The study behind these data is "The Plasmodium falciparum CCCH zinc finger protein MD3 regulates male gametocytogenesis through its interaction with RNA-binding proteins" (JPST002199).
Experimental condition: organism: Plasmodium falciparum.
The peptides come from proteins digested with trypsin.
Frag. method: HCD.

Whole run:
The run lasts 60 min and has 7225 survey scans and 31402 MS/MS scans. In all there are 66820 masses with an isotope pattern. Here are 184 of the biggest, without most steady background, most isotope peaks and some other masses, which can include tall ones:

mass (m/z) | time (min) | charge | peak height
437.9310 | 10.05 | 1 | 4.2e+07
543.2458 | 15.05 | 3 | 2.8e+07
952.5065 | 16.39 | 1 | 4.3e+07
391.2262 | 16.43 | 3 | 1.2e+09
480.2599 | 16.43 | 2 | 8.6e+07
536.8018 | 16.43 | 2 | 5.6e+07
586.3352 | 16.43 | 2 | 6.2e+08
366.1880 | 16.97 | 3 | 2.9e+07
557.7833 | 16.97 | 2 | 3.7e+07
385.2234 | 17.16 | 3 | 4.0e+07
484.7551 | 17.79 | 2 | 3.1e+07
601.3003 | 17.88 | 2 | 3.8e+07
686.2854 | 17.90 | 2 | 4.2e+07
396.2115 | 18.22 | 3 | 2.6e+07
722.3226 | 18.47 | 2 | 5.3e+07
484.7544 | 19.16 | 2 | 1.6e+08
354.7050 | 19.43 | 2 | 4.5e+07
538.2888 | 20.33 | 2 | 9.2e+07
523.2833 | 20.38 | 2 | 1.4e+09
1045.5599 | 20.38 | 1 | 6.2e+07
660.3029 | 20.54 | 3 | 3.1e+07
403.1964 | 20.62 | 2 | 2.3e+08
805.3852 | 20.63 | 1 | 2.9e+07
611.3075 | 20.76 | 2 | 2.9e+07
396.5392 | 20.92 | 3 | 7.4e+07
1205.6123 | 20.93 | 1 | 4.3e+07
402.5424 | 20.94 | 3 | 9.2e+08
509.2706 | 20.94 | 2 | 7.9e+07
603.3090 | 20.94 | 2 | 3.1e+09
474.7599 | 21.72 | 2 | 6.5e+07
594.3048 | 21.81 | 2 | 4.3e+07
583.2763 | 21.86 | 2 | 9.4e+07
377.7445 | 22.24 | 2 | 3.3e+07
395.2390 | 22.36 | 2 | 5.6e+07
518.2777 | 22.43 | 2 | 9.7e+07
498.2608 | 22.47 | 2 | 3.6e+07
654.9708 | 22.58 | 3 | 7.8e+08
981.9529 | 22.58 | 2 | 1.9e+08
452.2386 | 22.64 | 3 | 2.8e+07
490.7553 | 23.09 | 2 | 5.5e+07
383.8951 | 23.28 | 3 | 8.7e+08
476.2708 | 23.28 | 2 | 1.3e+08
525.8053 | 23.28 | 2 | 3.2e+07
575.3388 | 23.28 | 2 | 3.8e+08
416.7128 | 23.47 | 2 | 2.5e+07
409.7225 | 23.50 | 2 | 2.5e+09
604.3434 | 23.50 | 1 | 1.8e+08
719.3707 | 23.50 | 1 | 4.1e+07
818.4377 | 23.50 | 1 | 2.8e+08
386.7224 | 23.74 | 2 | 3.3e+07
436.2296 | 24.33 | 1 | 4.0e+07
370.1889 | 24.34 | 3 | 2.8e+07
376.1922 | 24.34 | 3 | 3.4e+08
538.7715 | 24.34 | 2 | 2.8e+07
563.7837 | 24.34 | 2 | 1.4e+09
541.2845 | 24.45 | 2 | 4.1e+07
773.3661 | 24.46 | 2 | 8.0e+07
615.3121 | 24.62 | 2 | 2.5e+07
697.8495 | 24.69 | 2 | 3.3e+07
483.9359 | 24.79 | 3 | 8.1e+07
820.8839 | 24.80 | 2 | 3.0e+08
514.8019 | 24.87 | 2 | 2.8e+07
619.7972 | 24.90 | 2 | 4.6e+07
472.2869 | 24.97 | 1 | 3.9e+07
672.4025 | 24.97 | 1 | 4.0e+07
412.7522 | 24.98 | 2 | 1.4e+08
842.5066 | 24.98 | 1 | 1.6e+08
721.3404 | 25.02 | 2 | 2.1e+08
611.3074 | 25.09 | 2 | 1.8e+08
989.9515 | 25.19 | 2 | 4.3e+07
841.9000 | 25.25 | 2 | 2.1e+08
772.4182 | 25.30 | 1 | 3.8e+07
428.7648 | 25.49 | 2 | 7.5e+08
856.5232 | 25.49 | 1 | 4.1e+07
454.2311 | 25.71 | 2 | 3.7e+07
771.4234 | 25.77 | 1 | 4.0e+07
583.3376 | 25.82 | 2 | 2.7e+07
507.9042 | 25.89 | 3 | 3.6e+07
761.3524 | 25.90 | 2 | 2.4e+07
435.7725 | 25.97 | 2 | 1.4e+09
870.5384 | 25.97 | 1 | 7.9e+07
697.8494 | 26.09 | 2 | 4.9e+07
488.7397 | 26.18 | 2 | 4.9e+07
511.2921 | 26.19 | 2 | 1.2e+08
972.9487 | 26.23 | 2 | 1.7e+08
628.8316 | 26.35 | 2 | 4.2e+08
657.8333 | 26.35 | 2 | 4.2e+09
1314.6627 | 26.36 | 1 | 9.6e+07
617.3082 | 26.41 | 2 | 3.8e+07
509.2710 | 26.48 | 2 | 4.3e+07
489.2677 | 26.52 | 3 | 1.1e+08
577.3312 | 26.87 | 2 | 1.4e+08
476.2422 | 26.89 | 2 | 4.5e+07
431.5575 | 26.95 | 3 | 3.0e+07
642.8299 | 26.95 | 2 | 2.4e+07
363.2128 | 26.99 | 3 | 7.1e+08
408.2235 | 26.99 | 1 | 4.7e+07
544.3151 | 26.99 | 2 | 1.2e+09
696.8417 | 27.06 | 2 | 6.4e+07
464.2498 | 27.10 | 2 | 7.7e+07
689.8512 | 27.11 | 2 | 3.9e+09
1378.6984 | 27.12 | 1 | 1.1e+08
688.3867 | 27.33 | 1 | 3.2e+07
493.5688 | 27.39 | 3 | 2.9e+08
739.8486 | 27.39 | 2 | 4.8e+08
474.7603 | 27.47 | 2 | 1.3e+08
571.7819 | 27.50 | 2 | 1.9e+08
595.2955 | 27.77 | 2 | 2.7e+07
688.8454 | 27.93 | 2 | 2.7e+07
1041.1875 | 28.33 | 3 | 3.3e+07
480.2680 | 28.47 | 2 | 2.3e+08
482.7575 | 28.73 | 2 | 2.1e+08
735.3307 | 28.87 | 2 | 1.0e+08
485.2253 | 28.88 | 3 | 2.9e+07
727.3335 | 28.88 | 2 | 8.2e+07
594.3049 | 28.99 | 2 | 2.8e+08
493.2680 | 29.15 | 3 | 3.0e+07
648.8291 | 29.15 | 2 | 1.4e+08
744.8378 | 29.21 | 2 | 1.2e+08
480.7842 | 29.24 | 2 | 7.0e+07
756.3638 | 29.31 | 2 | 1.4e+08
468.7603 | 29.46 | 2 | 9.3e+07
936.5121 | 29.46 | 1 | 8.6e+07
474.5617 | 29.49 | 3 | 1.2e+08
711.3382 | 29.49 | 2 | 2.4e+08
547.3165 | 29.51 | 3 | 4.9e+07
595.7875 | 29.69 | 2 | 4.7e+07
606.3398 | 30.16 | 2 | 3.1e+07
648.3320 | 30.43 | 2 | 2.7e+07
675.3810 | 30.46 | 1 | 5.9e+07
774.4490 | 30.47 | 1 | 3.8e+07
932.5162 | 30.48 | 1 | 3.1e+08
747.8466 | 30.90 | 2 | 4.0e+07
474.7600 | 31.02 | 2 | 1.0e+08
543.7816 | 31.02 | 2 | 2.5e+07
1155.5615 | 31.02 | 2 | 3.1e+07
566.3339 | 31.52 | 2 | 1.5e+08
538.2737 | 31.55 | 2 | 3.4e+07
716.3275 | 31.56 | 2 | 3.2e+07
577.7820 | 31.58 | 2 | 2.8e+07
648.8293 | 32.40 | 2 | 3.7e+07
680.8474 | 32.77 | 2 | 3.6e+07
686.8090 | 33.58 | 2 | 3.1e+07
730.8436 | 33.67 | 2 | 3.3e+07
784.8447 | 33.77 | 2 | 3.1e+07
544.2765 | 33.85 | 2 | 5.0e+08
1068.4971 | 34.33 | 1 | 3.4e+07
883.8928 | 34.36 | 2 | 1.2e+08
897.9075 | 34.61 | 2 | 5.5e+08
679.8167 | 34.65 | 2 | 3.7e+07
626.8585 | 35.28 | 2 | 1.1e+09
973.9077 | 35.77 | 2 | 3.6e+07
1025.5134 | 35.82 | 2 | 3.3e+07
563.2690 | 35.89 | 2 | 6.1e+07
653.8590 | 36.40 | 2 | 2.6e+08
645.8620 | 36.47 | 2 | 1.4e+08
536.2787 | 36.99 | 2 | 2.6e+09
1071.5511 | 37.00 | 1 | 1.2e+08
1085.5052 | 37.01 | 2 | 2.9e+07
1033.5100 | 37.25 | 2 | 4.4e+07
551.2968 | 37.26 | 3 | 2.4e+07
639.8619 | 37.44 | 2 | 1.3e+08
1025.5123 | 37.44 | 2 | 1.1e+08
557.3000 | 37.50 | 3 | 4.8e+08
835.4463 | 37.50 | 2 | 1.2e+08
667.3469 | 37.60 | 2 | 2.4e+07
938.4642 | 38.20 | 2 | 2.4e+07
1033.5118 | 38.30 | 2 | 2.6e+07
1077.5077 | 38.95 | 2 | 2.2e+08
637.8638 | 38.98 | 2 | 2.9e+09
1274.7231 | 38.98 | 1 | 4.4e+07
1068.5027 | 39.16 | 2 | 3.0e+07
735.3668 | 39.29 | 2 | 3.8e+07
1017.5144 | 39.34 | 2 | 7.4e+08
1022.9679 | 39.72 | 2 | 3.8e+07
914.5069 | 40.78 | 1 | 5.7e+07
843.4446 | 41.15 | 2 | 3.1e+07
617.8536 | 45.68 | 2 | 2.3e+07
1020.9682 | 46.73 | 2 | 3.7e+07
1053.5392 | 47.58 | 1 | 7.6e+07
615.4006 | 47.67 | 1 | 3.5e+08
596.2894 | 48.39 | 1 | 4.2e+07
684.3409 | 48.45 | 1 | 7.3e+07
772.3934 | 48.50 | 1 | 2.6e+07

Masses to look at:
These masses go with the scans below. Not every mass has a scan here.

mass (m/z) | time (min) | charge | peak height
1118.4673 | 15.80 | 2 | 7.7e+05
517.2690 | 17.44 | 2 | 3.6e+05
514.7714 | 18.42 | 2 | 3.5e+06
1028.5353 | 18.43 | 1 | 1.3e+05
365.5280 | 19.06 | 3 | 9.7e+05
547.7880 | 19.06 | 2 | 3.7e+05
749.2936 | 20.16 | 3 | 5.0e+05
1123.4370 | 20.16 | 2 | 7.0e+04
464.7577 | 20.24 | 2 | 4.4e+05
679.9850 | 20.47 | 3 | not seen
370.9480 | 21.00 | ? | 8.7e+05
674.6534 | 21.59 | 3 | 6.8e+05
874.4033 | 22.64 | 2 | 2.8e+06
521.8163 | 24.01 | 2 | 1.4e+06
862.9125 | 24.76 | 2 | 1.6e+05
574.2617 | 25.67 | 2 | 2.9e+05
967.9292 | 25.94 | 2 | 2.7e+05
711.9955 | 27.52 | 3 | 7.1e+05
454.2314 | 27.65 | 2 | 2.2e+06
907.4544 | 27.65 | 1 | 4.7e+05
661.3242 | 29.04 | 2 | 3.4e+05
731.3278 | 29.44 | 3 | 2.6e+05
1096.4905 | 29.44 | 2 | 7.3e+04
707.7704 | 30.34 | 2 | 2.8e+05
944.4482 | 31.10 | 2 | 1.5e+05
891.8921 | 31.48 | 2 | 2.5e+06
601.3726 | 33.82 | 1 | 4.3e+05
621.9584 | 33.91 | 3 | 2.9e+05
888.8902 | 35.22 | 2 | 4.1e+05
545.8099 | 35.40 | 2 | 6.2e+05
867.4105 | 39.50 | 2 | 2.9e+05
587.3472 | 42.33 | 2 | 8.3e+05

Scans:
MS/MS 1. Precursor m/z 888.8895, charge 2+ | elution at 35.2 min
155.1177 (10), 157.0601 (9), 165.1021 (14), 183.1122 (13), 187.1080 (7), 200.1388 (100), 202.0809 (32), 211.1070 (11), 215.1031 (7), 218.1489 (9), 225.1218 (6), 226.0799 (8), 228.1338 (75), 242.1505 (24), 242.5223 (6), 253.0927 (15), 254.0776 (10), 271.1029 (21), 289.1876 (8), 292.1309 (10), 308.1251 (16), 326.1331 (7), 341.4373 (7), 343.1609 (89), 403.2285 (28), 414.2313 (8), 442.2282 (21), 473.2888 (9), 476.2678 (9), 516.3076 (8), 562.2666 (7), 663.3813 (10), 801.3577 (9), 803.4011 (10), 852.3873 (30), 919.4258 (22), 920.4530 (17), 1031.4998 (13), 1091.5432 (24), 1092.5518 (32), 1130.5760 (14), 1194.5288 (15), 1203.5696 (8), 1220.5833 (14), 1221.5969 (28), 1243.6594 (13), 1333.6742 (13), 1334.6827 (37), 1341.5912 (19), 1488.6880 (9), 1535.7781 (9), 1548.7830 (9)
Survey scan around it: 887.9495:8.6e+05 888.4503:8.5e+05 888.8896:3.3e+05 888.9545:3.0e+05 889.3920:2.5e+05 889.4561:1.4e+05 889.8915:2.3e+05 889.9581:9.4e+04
Ranked matches: {"NSSFFDNISC(cam)ETLDK": 0.90}
Peak labels: {"202.08": "b2", "271.10": "b3-18", "476.27": "y4", "852.39": "y7", "1194.53": "y10", "1341.59": "y11", "1488.69": "y12"}

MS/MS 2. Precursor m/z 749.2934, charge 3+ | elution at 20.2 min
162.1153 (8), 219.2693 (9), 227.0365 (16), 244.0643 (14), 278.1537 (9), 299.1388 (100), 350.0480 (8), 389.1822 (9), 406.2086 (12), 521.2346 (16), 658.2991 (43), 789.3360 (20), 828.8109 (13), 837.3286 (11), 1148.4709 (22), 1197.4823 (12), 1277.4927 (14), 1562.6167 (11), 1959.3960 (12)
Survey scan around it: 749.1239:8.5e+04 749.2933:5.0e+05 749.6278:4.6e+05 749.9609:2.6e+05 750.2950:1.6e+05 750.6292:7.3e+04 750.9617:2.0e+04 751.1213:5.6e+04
Ranked matches: {"YYDNQGNNENNMMHDQMK": 0.90}
Peak labels: {"278.15": "y2", "299.14": "a2", "389.18": "y3-17", "406.21": "y3", "521.23": "y4", "658.30": "y5", "789.34": "y6", "837.33": "b7-18", "1148.47": "y9", "1277.49": "y10", "1562.62": "y13"}

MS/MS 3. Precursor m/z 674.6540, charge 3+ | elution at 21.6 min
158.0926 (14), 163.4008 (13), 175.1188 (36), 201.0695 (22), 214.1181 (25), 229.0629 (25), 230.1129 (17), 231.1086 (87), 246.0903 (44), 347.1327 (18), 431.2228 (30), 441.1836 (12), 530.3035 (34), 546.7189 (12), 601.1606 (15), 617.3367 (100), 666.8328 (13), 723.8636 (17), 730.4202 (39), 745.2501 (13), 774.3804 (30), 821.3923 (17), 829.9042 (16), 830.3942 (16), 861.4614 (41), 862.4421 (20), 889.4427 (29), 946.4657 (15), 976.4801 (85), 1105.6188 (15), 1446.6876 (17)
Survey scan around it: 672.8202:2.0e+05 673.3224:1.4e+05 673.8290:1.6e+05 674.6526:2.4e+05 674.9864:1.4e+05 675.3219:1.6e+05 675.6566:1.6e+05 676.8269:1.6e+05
Ranked matches: {"MNTQTNNNKDMLSNQIR": 0.99}
Peak labels: {"158.09": "y1-17", "175.12": "y1", "229.06": "b2-17", "230.11": "TQ internal", "246.09": "b2", "347.13": "b3", "530.30": "y4", "617.34": "y5", "666.83": "y11(2+)", "723.86": "y12(2+)", "730.42": "y6", "774.38": "y13(2+)", "829.90": "y14-17(2+)", "861.46": "y7", "976.48": "y8"}

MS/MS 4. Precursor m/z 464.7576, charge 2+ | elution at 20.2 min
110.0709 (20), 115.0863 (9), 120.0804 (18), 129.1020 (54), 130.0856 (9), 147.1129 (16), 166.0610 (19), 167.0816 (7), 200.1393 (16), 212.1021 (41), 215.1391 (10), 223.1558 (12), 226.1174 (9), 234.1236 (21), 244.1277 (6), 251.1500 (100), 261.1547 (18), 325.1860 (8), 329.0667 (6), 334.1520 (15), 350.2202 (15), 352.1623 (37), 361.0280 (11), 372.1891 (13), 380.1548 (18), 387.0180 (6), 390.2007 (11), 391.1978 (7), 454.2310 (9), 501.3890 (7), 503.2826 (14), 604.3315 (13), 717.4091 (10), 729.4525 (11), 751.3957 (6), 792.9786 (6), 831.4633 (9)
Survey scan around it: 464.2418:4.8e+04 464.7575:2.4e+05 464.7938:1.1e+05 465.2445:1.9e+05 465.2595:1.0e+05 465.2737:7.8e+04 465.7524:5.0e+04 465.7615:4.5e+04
Ranked matches: {"PNITIENK": 0.99}
Peak labels: {"129.10": "y1-18", "130.09": "y1-17", "147.11": "y1", "212.10": "b2", "244.13": "y2-17", "261.15": "y2", "325.19": "b3", "372.19": "y3-18", "390.20": "y3", "503.28": "y4", "604.33": "y5", "717.41": "y6", "831.46": "y7"}

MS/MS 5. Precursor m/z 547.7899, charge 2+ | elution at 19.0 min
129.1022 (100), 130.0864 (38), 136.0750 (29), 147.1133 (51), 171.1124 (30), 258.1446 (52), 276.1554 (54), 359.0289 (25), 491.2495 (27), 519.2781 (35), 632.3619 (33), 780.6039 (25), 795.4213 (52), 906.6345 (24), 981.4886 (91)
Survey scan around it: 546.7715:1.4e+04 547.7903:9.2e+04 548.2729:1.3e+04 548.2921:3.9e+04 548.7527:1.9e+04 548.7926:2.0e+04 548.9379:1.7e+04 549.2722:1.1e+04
Ranked matches: {"IGEYLKDEK": 0.99}
Peak labels: {"129.10": "y1-18", "130.09": "y1-17", "136.08": "Y immonium", "147.11": "y1", "171.11": "b2", "258.14": "y2-18", "276.16": "y2", "491.25": "y8(2+)", "519.28": "y4", "632.36": "y5", "795.42": "y6", "981.49": "y8"}

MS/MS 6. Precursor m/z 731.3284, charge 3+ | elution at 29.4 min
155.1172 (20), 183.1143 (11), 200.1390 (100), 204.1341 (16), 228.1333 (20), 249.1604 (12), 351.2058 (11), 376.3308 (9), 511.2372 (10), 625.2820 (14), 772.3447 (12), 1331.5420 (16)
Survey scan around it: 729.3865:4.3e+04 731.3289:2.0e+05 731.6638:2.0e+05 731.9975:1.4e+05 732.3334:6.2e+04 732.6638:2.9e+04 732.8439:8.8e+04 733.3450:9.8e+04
Ranked matches: {"NILYDNKNDDTNFNC(cam)FGK": 0.90}
Peak labels: {"200.14": "a2", "204.13": "y2", "228.13": "b2", "351.21": "y3", "511.24": "y4", "625.28": "y5", "772.34": "y6", "1331.54": "y11"}

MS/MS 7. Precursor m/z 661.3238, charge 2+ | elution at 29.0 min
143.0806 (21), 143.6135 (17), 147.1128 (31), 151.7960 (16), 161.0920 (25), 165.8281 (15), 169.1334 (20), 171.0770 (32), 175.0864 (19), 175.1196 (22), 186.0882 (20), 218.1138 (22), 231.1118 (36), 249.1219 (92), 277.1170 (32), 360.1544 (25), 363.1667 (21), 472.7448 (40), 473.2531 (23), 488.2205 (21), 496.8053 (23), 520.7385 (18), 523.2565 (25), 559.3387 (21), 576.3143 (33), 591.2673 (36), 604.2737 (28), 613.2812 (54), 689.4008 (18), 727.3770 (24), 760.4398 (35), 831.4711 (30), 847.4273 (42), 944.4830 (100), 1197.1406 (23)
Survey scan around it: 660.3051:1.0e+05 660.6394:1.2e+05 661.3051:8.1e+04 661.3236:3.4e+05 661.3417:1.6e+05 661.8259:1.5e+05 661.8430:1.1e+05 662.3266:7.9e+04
Ranked matches: unidentified

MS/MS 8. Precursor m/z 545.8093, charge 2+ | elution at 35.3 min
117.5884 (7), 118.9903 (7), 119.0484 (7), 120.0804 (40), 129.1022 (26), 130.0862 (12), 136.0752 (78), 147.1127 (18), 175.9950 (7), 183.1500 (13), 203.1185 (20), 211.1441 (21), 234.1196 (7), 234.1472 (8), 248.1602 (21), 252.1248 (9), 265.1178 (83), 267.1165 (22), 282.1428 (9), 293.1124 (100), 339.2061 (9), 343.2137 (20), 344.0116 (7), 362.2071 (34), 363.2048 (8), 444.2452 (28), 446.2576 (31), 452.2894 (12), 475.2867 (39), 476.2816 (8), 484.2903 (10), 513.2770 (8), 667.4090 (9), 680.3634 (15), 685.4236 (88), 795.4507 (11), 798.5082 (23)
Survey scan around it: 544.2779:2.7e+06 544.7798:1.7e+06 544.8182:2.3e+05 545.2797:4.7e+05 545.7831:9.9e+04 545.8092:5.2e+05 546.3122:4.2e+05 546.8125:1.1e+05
Ranked matches: {"YEIPIIGASK": 0.99}
Peak labels: {"129.10": "y1-18", "130.09": "y1-17", "136.08": "Y immonium", "147.11": "y1", "183.15": "IP-28 internal", "211.14": "IP internal", "234.15": "y2", "265.12": "a2", "293.11": "b2", "343.21": "y7(2+)", "362.21": "y4", "452.29": "PIIGA internal", "475.29": "y5", "667.41": "y7-18", "685.42": "y7", "798.51": "y8"}

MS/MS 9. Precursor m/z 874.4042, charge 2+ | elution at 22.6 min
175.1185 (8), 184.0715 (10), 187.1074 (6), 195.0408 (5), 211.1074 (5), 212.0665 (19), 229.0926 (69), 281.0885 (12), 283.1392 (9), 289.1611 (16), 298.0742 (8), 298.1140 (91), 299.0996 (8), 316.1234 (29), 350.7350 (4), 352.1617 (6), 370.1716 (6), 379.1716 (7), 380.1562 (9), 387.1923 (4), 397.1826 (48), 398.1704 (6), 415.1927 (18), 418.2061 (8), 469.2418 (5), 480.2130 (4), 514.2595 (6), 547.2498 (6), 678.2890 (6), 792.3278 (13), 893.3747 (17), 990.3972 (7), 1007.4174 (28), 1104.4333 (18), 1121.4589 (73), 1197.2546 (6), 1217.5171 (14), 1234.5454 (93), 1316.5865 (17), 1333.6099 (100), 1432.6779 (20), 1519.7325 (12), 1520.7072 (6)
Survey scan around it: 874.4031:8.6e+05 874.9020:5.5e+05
Ranked matches: {"NNSVVLNNTNMEENR": 0.99}
Peak labels: {"175.12": "y1", "187.11": "SV internal", "212.07": "b2-17", "229.09": "b2", "289.16": "y2", "298.11": "b3-18", "299.10": "b3-17", "316.12": "b3", "397.18": "b4-18", "398.17": "b4-17", "415.19": "b4", "418.21": "y3", "514.26": "b5", "547.25": "y4", "678.29": "y5", "792.33": "y6", "893.37": "y7", "990.40": "y8-17", "1007.42": "y8", "1104.43": "y9-17", "1121.46": "y9", "1217.52": "y10-17", "1234.55": "y10", "1316.59": "y11-17", "1333.61": "y11", "1432.68": "y12"}

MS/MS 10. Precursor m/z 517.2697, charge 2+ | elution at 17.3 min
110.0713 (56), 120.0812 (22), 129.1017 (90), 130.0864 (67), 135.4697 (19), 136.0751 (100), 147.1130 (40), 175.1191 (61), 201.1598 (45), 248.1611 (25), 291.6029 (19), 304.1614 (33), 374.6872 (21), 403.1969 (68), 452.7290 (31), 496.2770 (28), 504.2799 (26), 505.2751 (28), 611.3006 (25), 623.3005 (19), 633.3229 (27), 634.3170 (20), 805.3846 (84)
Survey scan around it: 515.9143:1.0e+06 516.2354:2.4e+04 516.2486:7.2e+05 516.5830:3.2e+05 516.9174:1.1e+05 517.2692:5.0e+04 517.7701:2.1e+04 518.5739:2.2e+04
Ranked matches: not identified

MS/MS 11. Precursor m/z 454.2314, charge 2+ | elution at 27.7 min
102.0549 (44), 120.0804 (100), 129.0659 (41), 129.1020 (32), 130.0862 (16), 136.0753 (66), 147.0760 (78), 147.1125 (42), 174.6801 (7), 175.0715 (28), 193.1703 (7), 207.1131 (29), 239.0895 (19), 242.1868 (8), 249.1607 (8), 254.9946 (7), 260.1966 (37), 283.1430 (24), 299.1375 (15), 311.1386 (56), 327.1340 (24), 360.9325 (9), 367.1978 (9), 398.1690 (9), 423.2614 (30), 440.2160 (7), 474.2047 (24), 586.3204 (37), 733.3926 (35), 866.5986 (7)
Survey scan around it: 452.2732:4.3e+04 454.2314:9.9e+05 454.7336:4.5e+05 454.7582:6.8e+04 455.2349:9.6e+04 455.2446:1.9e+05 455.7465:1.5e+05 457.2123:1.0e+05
Ranked matches: {"SSFYYIK": 0.98}
Peak labels: {"120.08": "F immonium", "129.10": "y1-18", "130.09": "y1-17", "136.08": "Y immonium", "147.08": "a2", "147.11": "y1", "175.07": "b2", "242.19": "y2-18", "260.20": "y2", "283.14": "FY-28 internal", "299.14": "YY-28 internal", "311.14": "FY internal", "327.13": "YY internal", "367.20": "y5(2+)", "398.17": "SFY internal", "423.26": "y3", "440.22": "YYI internal", "474.20": "FYY internal", "586.32": "y4", "733.39": "y5"}

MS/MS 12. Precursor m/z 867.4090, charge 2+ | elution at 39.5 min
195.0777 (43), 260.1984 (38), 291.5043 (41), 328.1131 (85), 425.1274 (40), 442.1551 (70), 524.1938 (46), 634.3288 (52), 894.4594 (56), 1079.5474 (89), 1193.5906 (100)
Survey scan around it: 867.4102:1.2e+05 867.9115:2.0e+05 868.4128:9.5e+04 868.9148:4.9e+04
Ranked matches: {"NPDDVNANFLNEMIK": 0.90}
Peak labels: {"195.08": "b2-17", "260.20": "y2", "328.11": "PDD internal", "425.13": "b4-17", "442.16": "b4", "524.19": "b5-17", "634.33": "y5", "894.46": "y7", "1079.55": "y9", "1193.59": "y10"}

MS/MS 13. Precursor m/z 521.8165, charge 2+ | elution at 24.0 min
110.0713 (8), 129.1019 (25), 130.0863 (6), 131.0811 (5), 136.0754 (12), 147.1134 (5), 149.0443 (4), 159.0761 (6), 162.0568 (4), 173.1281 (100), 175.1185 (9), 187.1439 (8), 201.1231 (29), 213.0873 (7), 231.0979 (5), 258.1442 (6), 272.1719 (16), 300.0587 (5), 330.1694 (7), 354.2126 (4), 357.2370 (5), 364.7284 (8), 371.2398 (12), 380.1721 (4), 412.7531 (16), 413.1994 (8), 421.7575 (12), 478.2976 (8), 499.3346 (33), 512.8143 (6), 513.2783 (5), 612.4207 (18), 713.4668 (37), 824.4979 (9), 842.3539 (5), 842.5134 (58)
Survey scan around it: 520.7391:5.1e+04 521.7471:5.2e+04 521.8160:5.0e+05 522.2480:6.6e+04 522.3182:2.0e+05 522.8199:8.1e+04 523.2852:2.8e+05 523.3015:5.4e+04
Ranked matches: {"SIETIKVPR": 0.99}
Peak labels: {"173.13": "a2", "175.12": "y1", "201.12": "b2", "213.09": "ET-18 internal", "231.10": "ET internal", "272.17": "y2", "330.17": "b3", "354.21": "y3-17", "357.24": "y6(2+)", "371.24": "y3", "412.75": "y7-18(2+)", "413.20": "b4-18", "421.76": "y7(2+)", "478.30": "y8(2+)", "499.33": "y4", "512.81": "parent-18(2+)", "612.42": "y5", "713.47": "y6", "824.50": "y7-18", "842.51": "y7"}

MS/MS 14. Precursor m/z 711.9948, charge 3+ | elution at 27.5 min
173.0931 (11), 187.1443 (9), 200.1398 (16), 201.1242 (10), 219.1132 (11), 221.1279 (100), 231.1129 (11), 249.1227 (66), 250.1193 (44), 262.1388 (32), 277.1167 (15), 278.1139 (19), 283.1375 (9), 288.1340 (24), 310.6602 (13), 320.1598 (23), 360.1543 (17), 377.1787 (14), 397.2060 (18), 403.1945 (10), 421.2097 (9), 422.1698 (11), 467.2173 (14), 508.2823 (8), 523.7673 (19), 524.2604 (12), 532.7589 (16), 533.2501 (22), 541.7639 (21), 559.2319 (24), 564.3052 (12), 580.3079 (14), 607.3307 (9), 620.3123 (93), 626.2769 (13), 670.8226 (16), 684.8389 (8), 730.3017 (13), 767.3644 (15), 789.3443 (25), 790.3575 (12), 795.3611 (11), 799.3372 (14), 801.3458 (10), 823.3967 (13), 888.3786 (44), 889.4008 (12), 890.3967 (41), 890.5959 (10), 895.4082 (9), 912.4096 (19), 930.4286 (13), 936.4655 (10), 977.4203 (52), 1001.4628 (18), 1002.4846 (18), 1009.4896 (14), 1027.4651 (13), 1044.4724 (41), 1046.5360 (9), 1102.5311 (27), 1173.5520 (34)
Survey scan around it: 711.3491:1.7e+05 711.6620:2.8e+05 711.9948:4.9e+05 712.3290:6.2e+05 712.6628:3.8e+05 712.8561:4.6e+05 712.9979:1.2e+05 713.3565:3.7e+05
Ranked matches: {"NYVDHTSINISTYNDSYK": 0.99}
Peak labels: {"250.12": "a2", "278.11": "b2", "360.15": "b3-17", "377.18": "b3", "397.21": "y3", "626.28": "y5", "730.30": "b6", "789.34": "y6", "799.34": "b7-18", "890.40": "y7", "912.41": "b8-18", "930.43": "b8", "977.42": "y8", "1001.46": "y17-18(2+)", "1027.47": "b9-17", "1044.47": "b9"}

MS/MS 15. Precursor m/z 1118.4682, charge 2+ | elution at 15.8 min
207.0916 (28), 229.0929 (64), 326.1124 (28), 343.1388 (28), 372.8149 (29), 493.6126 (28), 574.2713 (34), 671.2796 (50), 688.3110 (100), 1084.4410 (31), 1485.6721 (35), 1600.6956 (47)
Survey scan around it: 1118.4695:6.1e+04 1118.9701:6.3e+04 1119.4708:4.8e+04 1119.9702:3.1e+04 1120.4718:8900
Ranked matches: {"NNNYMNNNNNNNINNNNGR": 0.90}
Peak labels: {"229.09": "b2", "326.11": "b3-17", "343.14": "b3", "574.27": "y5", "671.28": "y6-17", "688.31": "y6", "1485.67": "y13"}

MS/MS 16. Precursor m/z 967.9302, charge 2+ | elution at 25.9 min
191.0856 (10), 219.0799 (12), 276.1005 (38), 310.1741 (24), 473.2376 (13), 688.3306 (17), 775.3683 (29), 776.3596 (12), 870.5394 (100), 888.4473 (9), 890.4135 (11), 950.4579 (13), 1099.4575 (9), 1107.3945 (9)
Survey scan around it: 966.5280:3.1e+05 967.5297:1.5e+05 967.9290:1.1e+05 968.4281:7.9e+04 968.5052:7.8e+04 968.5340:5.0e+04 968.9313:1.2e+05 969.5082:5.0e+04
Ranked matches: {"SMGLSNNDNNISSQYYK": 0.90}
Peak labels: {"191.09": "a2", "219.08": "b2", "276.10": "b3", "310.17": "y2", "473.24": "y3", "688.33": "y5", "775.37": "y6", "888.45": "y7"}

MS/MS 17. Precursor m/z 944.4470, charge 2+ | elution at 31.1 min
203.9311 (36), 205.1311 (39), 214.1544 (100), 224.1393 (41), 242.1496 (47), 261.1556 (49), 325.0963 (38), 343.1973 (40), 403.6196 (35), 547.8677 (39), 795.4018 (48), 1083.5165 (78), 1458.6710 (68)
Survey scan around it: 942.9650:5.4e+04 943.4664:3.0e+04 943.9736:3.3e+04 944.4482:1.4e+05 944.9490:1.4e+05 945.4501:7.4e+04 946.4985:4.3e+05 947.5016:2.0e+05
Ranked matches: {"QLTSPMFSSNSYGNINK": 0.90}
Peak labels: {"214.15": "a2", "224.14": "b2-18", "242.15": "b2", "261.16": "y2", "343.20": "b3", "795.40": "y7", "1083.52": "y10", "1458.67": "y13"}

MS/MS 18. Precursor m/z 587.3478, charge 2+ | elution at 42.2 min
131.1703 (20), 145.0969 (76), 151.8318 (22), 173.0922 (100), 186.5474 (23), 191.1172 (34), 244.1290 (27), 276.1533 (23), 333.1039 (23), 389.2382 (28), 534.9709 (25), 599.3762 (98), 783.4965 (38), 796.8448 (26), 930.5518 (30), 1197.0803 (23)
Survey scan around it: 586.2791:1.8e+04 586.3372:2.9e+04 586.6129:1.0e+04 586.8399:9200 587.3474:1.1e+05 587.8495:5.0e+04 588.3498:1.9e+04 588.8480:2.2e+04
Ranked matches: {"TAAFAIPLLEK": 0.99}
Peak labels: {"145.10": "a2", "173.09": "b2", "244.13": "b3", "276.15": "y2", "389.24": "y3", "599.38": "y5", "783.50": "y7"}

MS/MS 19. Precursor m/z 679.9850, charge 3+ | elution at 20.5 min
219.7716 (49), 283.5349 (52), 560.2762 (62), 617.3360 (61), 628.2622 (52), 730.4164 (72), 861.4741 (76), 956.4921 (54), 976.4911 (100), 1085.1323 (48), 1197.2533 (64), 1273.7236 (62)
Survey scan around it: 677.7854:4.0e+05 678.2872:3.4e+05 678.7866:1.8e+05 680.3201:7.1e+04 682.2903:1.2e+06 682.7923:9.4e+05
Against scan 3, this peptide measures about 15.99 Da heavier. The peaks in common include that scan's y5, y6, y7 and y8.
Ranked matches: {"M(ox)NTQTNNNKDMLSNQIR": 0.90}
Peak labels: {"617.34": "y5", "730.42": "y6", "861.47": "y7", "976.49": "y8"}

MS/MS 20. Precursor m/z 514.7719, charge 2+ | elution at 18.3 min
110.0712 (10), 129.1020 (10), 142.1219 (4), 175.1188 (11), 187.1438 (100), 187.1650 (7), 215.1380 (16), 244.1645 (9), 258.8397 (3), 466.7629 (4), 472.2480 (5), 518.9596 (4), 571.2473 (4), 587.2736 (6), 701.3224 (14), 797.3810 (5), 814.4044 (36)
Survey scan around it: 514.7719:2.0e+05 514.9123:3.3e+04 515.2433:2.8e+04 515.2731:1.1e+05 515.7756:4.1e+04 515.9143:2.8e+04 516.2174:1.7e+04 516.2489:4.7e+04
Ranked matches: {"TILNDNNPK": 0.99}
Peak labels: {"129.10": "y1-18", "187.14": "a2", "215.14": "b2", "244.16": "y2", "472.25": "y4", "587.27": "y5", "701.32": "y6", "797.38": "y7-17", "814.40": "y7"}

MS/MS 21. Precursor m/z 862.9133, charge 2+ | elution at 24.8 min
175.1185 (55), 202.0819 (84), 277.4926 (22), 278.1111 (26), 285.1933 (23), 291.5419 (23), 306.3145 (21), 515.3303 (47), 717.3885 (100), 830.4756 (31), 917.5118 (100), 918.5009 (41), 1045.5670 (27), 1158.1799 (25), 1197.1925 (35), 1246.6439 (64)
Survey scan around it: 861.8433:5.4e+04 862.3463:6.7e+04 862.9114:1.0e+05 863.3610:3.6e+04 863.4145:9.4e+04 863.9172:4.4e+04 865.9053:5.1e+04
Ranked matches: {"SNYNSNQSISDVQIR": 0.99}
Peak labels: {"175.12": "y1", "202.08": "b2", "515.33": "y4", "717.39": "y6", "830.48": "y7", "917.51": "y8", "1045.57": "y9", "1246.64": "y11"}

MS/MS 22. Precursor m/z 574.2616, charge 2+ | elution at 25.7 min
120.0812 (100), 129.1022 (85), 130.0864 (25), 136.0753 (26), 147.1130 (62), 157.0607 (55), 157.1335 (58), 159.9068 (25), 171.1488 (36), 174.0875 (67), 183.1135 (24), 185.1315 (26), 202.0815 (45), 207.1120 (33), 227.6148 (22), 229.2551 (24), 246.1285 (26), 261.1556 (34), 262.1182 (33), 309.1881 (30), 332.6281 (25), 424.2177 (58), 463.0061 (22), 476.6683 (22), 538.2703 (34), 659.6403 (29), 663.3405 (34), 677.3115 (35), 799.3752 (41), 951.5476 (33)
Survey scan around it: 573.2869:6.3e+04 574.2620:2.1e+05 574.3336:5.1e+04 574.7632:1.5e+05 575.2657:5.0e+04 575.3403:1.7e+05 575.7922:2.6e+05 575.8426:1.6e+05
Ranked matches: {"NSFNFNYNK": 0.99}
Peak labels: {"120.08": "F immonium", "129.10": "y1-18", "130.09": "y1-17", "136.08": "Y immonium", "147.11": "y1", "174.09": "a2", "202.08": "b2", "261.16": "y2", "262.12": "FN internal", "424.22": "y3", "538.27": "y4", "799.38": "y6"}

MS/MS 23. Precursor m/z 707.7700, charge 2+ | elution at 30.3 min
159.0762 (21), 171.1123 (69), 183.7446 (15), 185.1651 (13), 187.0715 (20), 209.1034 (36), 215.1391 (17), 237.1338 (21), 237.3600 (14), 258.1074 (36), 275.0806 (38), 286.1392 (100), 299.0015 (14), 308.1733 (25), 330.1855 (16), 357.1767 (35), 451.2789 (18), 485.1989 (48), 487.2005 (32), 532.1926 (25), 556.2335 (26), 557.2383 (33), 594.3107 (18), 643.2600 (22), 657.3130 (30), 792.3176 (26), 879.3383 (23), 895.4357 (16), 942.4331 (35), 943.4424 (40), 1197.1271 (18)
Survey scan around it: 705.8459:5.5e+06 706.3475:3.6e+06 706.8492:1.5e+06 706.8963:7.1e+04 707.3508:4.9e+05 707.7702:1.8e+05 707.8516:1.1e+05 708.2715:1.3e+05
Ranked matches: {"NC(cam)NFSPYHMNM": 0.90}
Peak labels: {"275.08": "b2", "532.19": "y4", "792.32": "y6", "879.34": "y7"}

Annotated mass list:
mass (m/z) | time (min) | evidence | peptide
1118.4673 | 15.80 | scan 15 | NNNYMNNNNNNNINNNNGR
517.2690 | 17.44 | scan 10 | no label
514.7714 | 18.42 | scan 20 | TILNDNNPK
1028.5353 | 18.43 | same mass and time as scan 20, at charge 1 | TILNDNNPK
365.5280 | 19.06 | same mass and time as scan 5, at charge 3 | IGEYLKDEK
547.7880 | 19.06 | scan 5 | IGEYLKDEK
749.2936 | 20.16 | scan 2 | YYDNQGNNENNMMHDQMK
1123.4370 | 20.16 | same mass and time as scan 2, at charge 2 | YYDNQGNNENNMMHDQMK
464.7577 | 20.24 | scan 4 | PNITIENK
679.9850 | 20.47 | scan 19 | M(ox)NTQTNNNKDMLSNQIR
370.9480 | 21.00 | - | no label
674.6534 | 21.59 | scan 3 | MNTQTNNNKDMLSNQIR
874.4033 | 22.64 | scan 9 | NNSVVLNNTNMEENR
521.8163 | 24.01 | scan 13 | SIETIKVPR
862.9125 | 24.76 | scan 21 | SNYNSNQSISDVQIR
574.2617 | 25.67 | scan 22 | NSFNFNYNK
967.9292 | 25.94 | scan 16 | SMGLSNNDNNISSQYYK
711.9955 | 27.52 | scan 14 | NYVDHTSINISTYNDSYK
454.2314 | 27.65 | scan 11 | SSFYYIK
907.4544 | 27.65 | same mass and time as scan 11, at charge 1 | SSFYYIK
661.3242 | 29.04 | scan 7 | no label
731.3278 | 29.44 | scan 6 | NILYDNKNDDTNFNC(cam)FGK
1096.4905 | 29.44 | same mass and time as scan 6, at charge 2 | NILYDNKNDDTNFNC(cam)FGK
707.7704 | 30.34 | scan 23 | NC(cam)NFSPYHMNM
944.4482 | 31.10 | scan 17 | QLTSPMFSSNSYGNINK
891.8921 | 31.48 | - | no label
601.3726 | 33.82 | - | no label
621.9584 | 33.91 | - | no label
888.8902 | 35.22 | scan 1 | NSSFFDNISC(cam)ETLDK
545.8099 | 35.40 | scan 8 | YEIPIIGASK
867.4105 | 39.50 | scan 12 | NPDDVNANFLNEMIK
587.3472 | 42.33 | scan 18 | TAAFAIPLLEK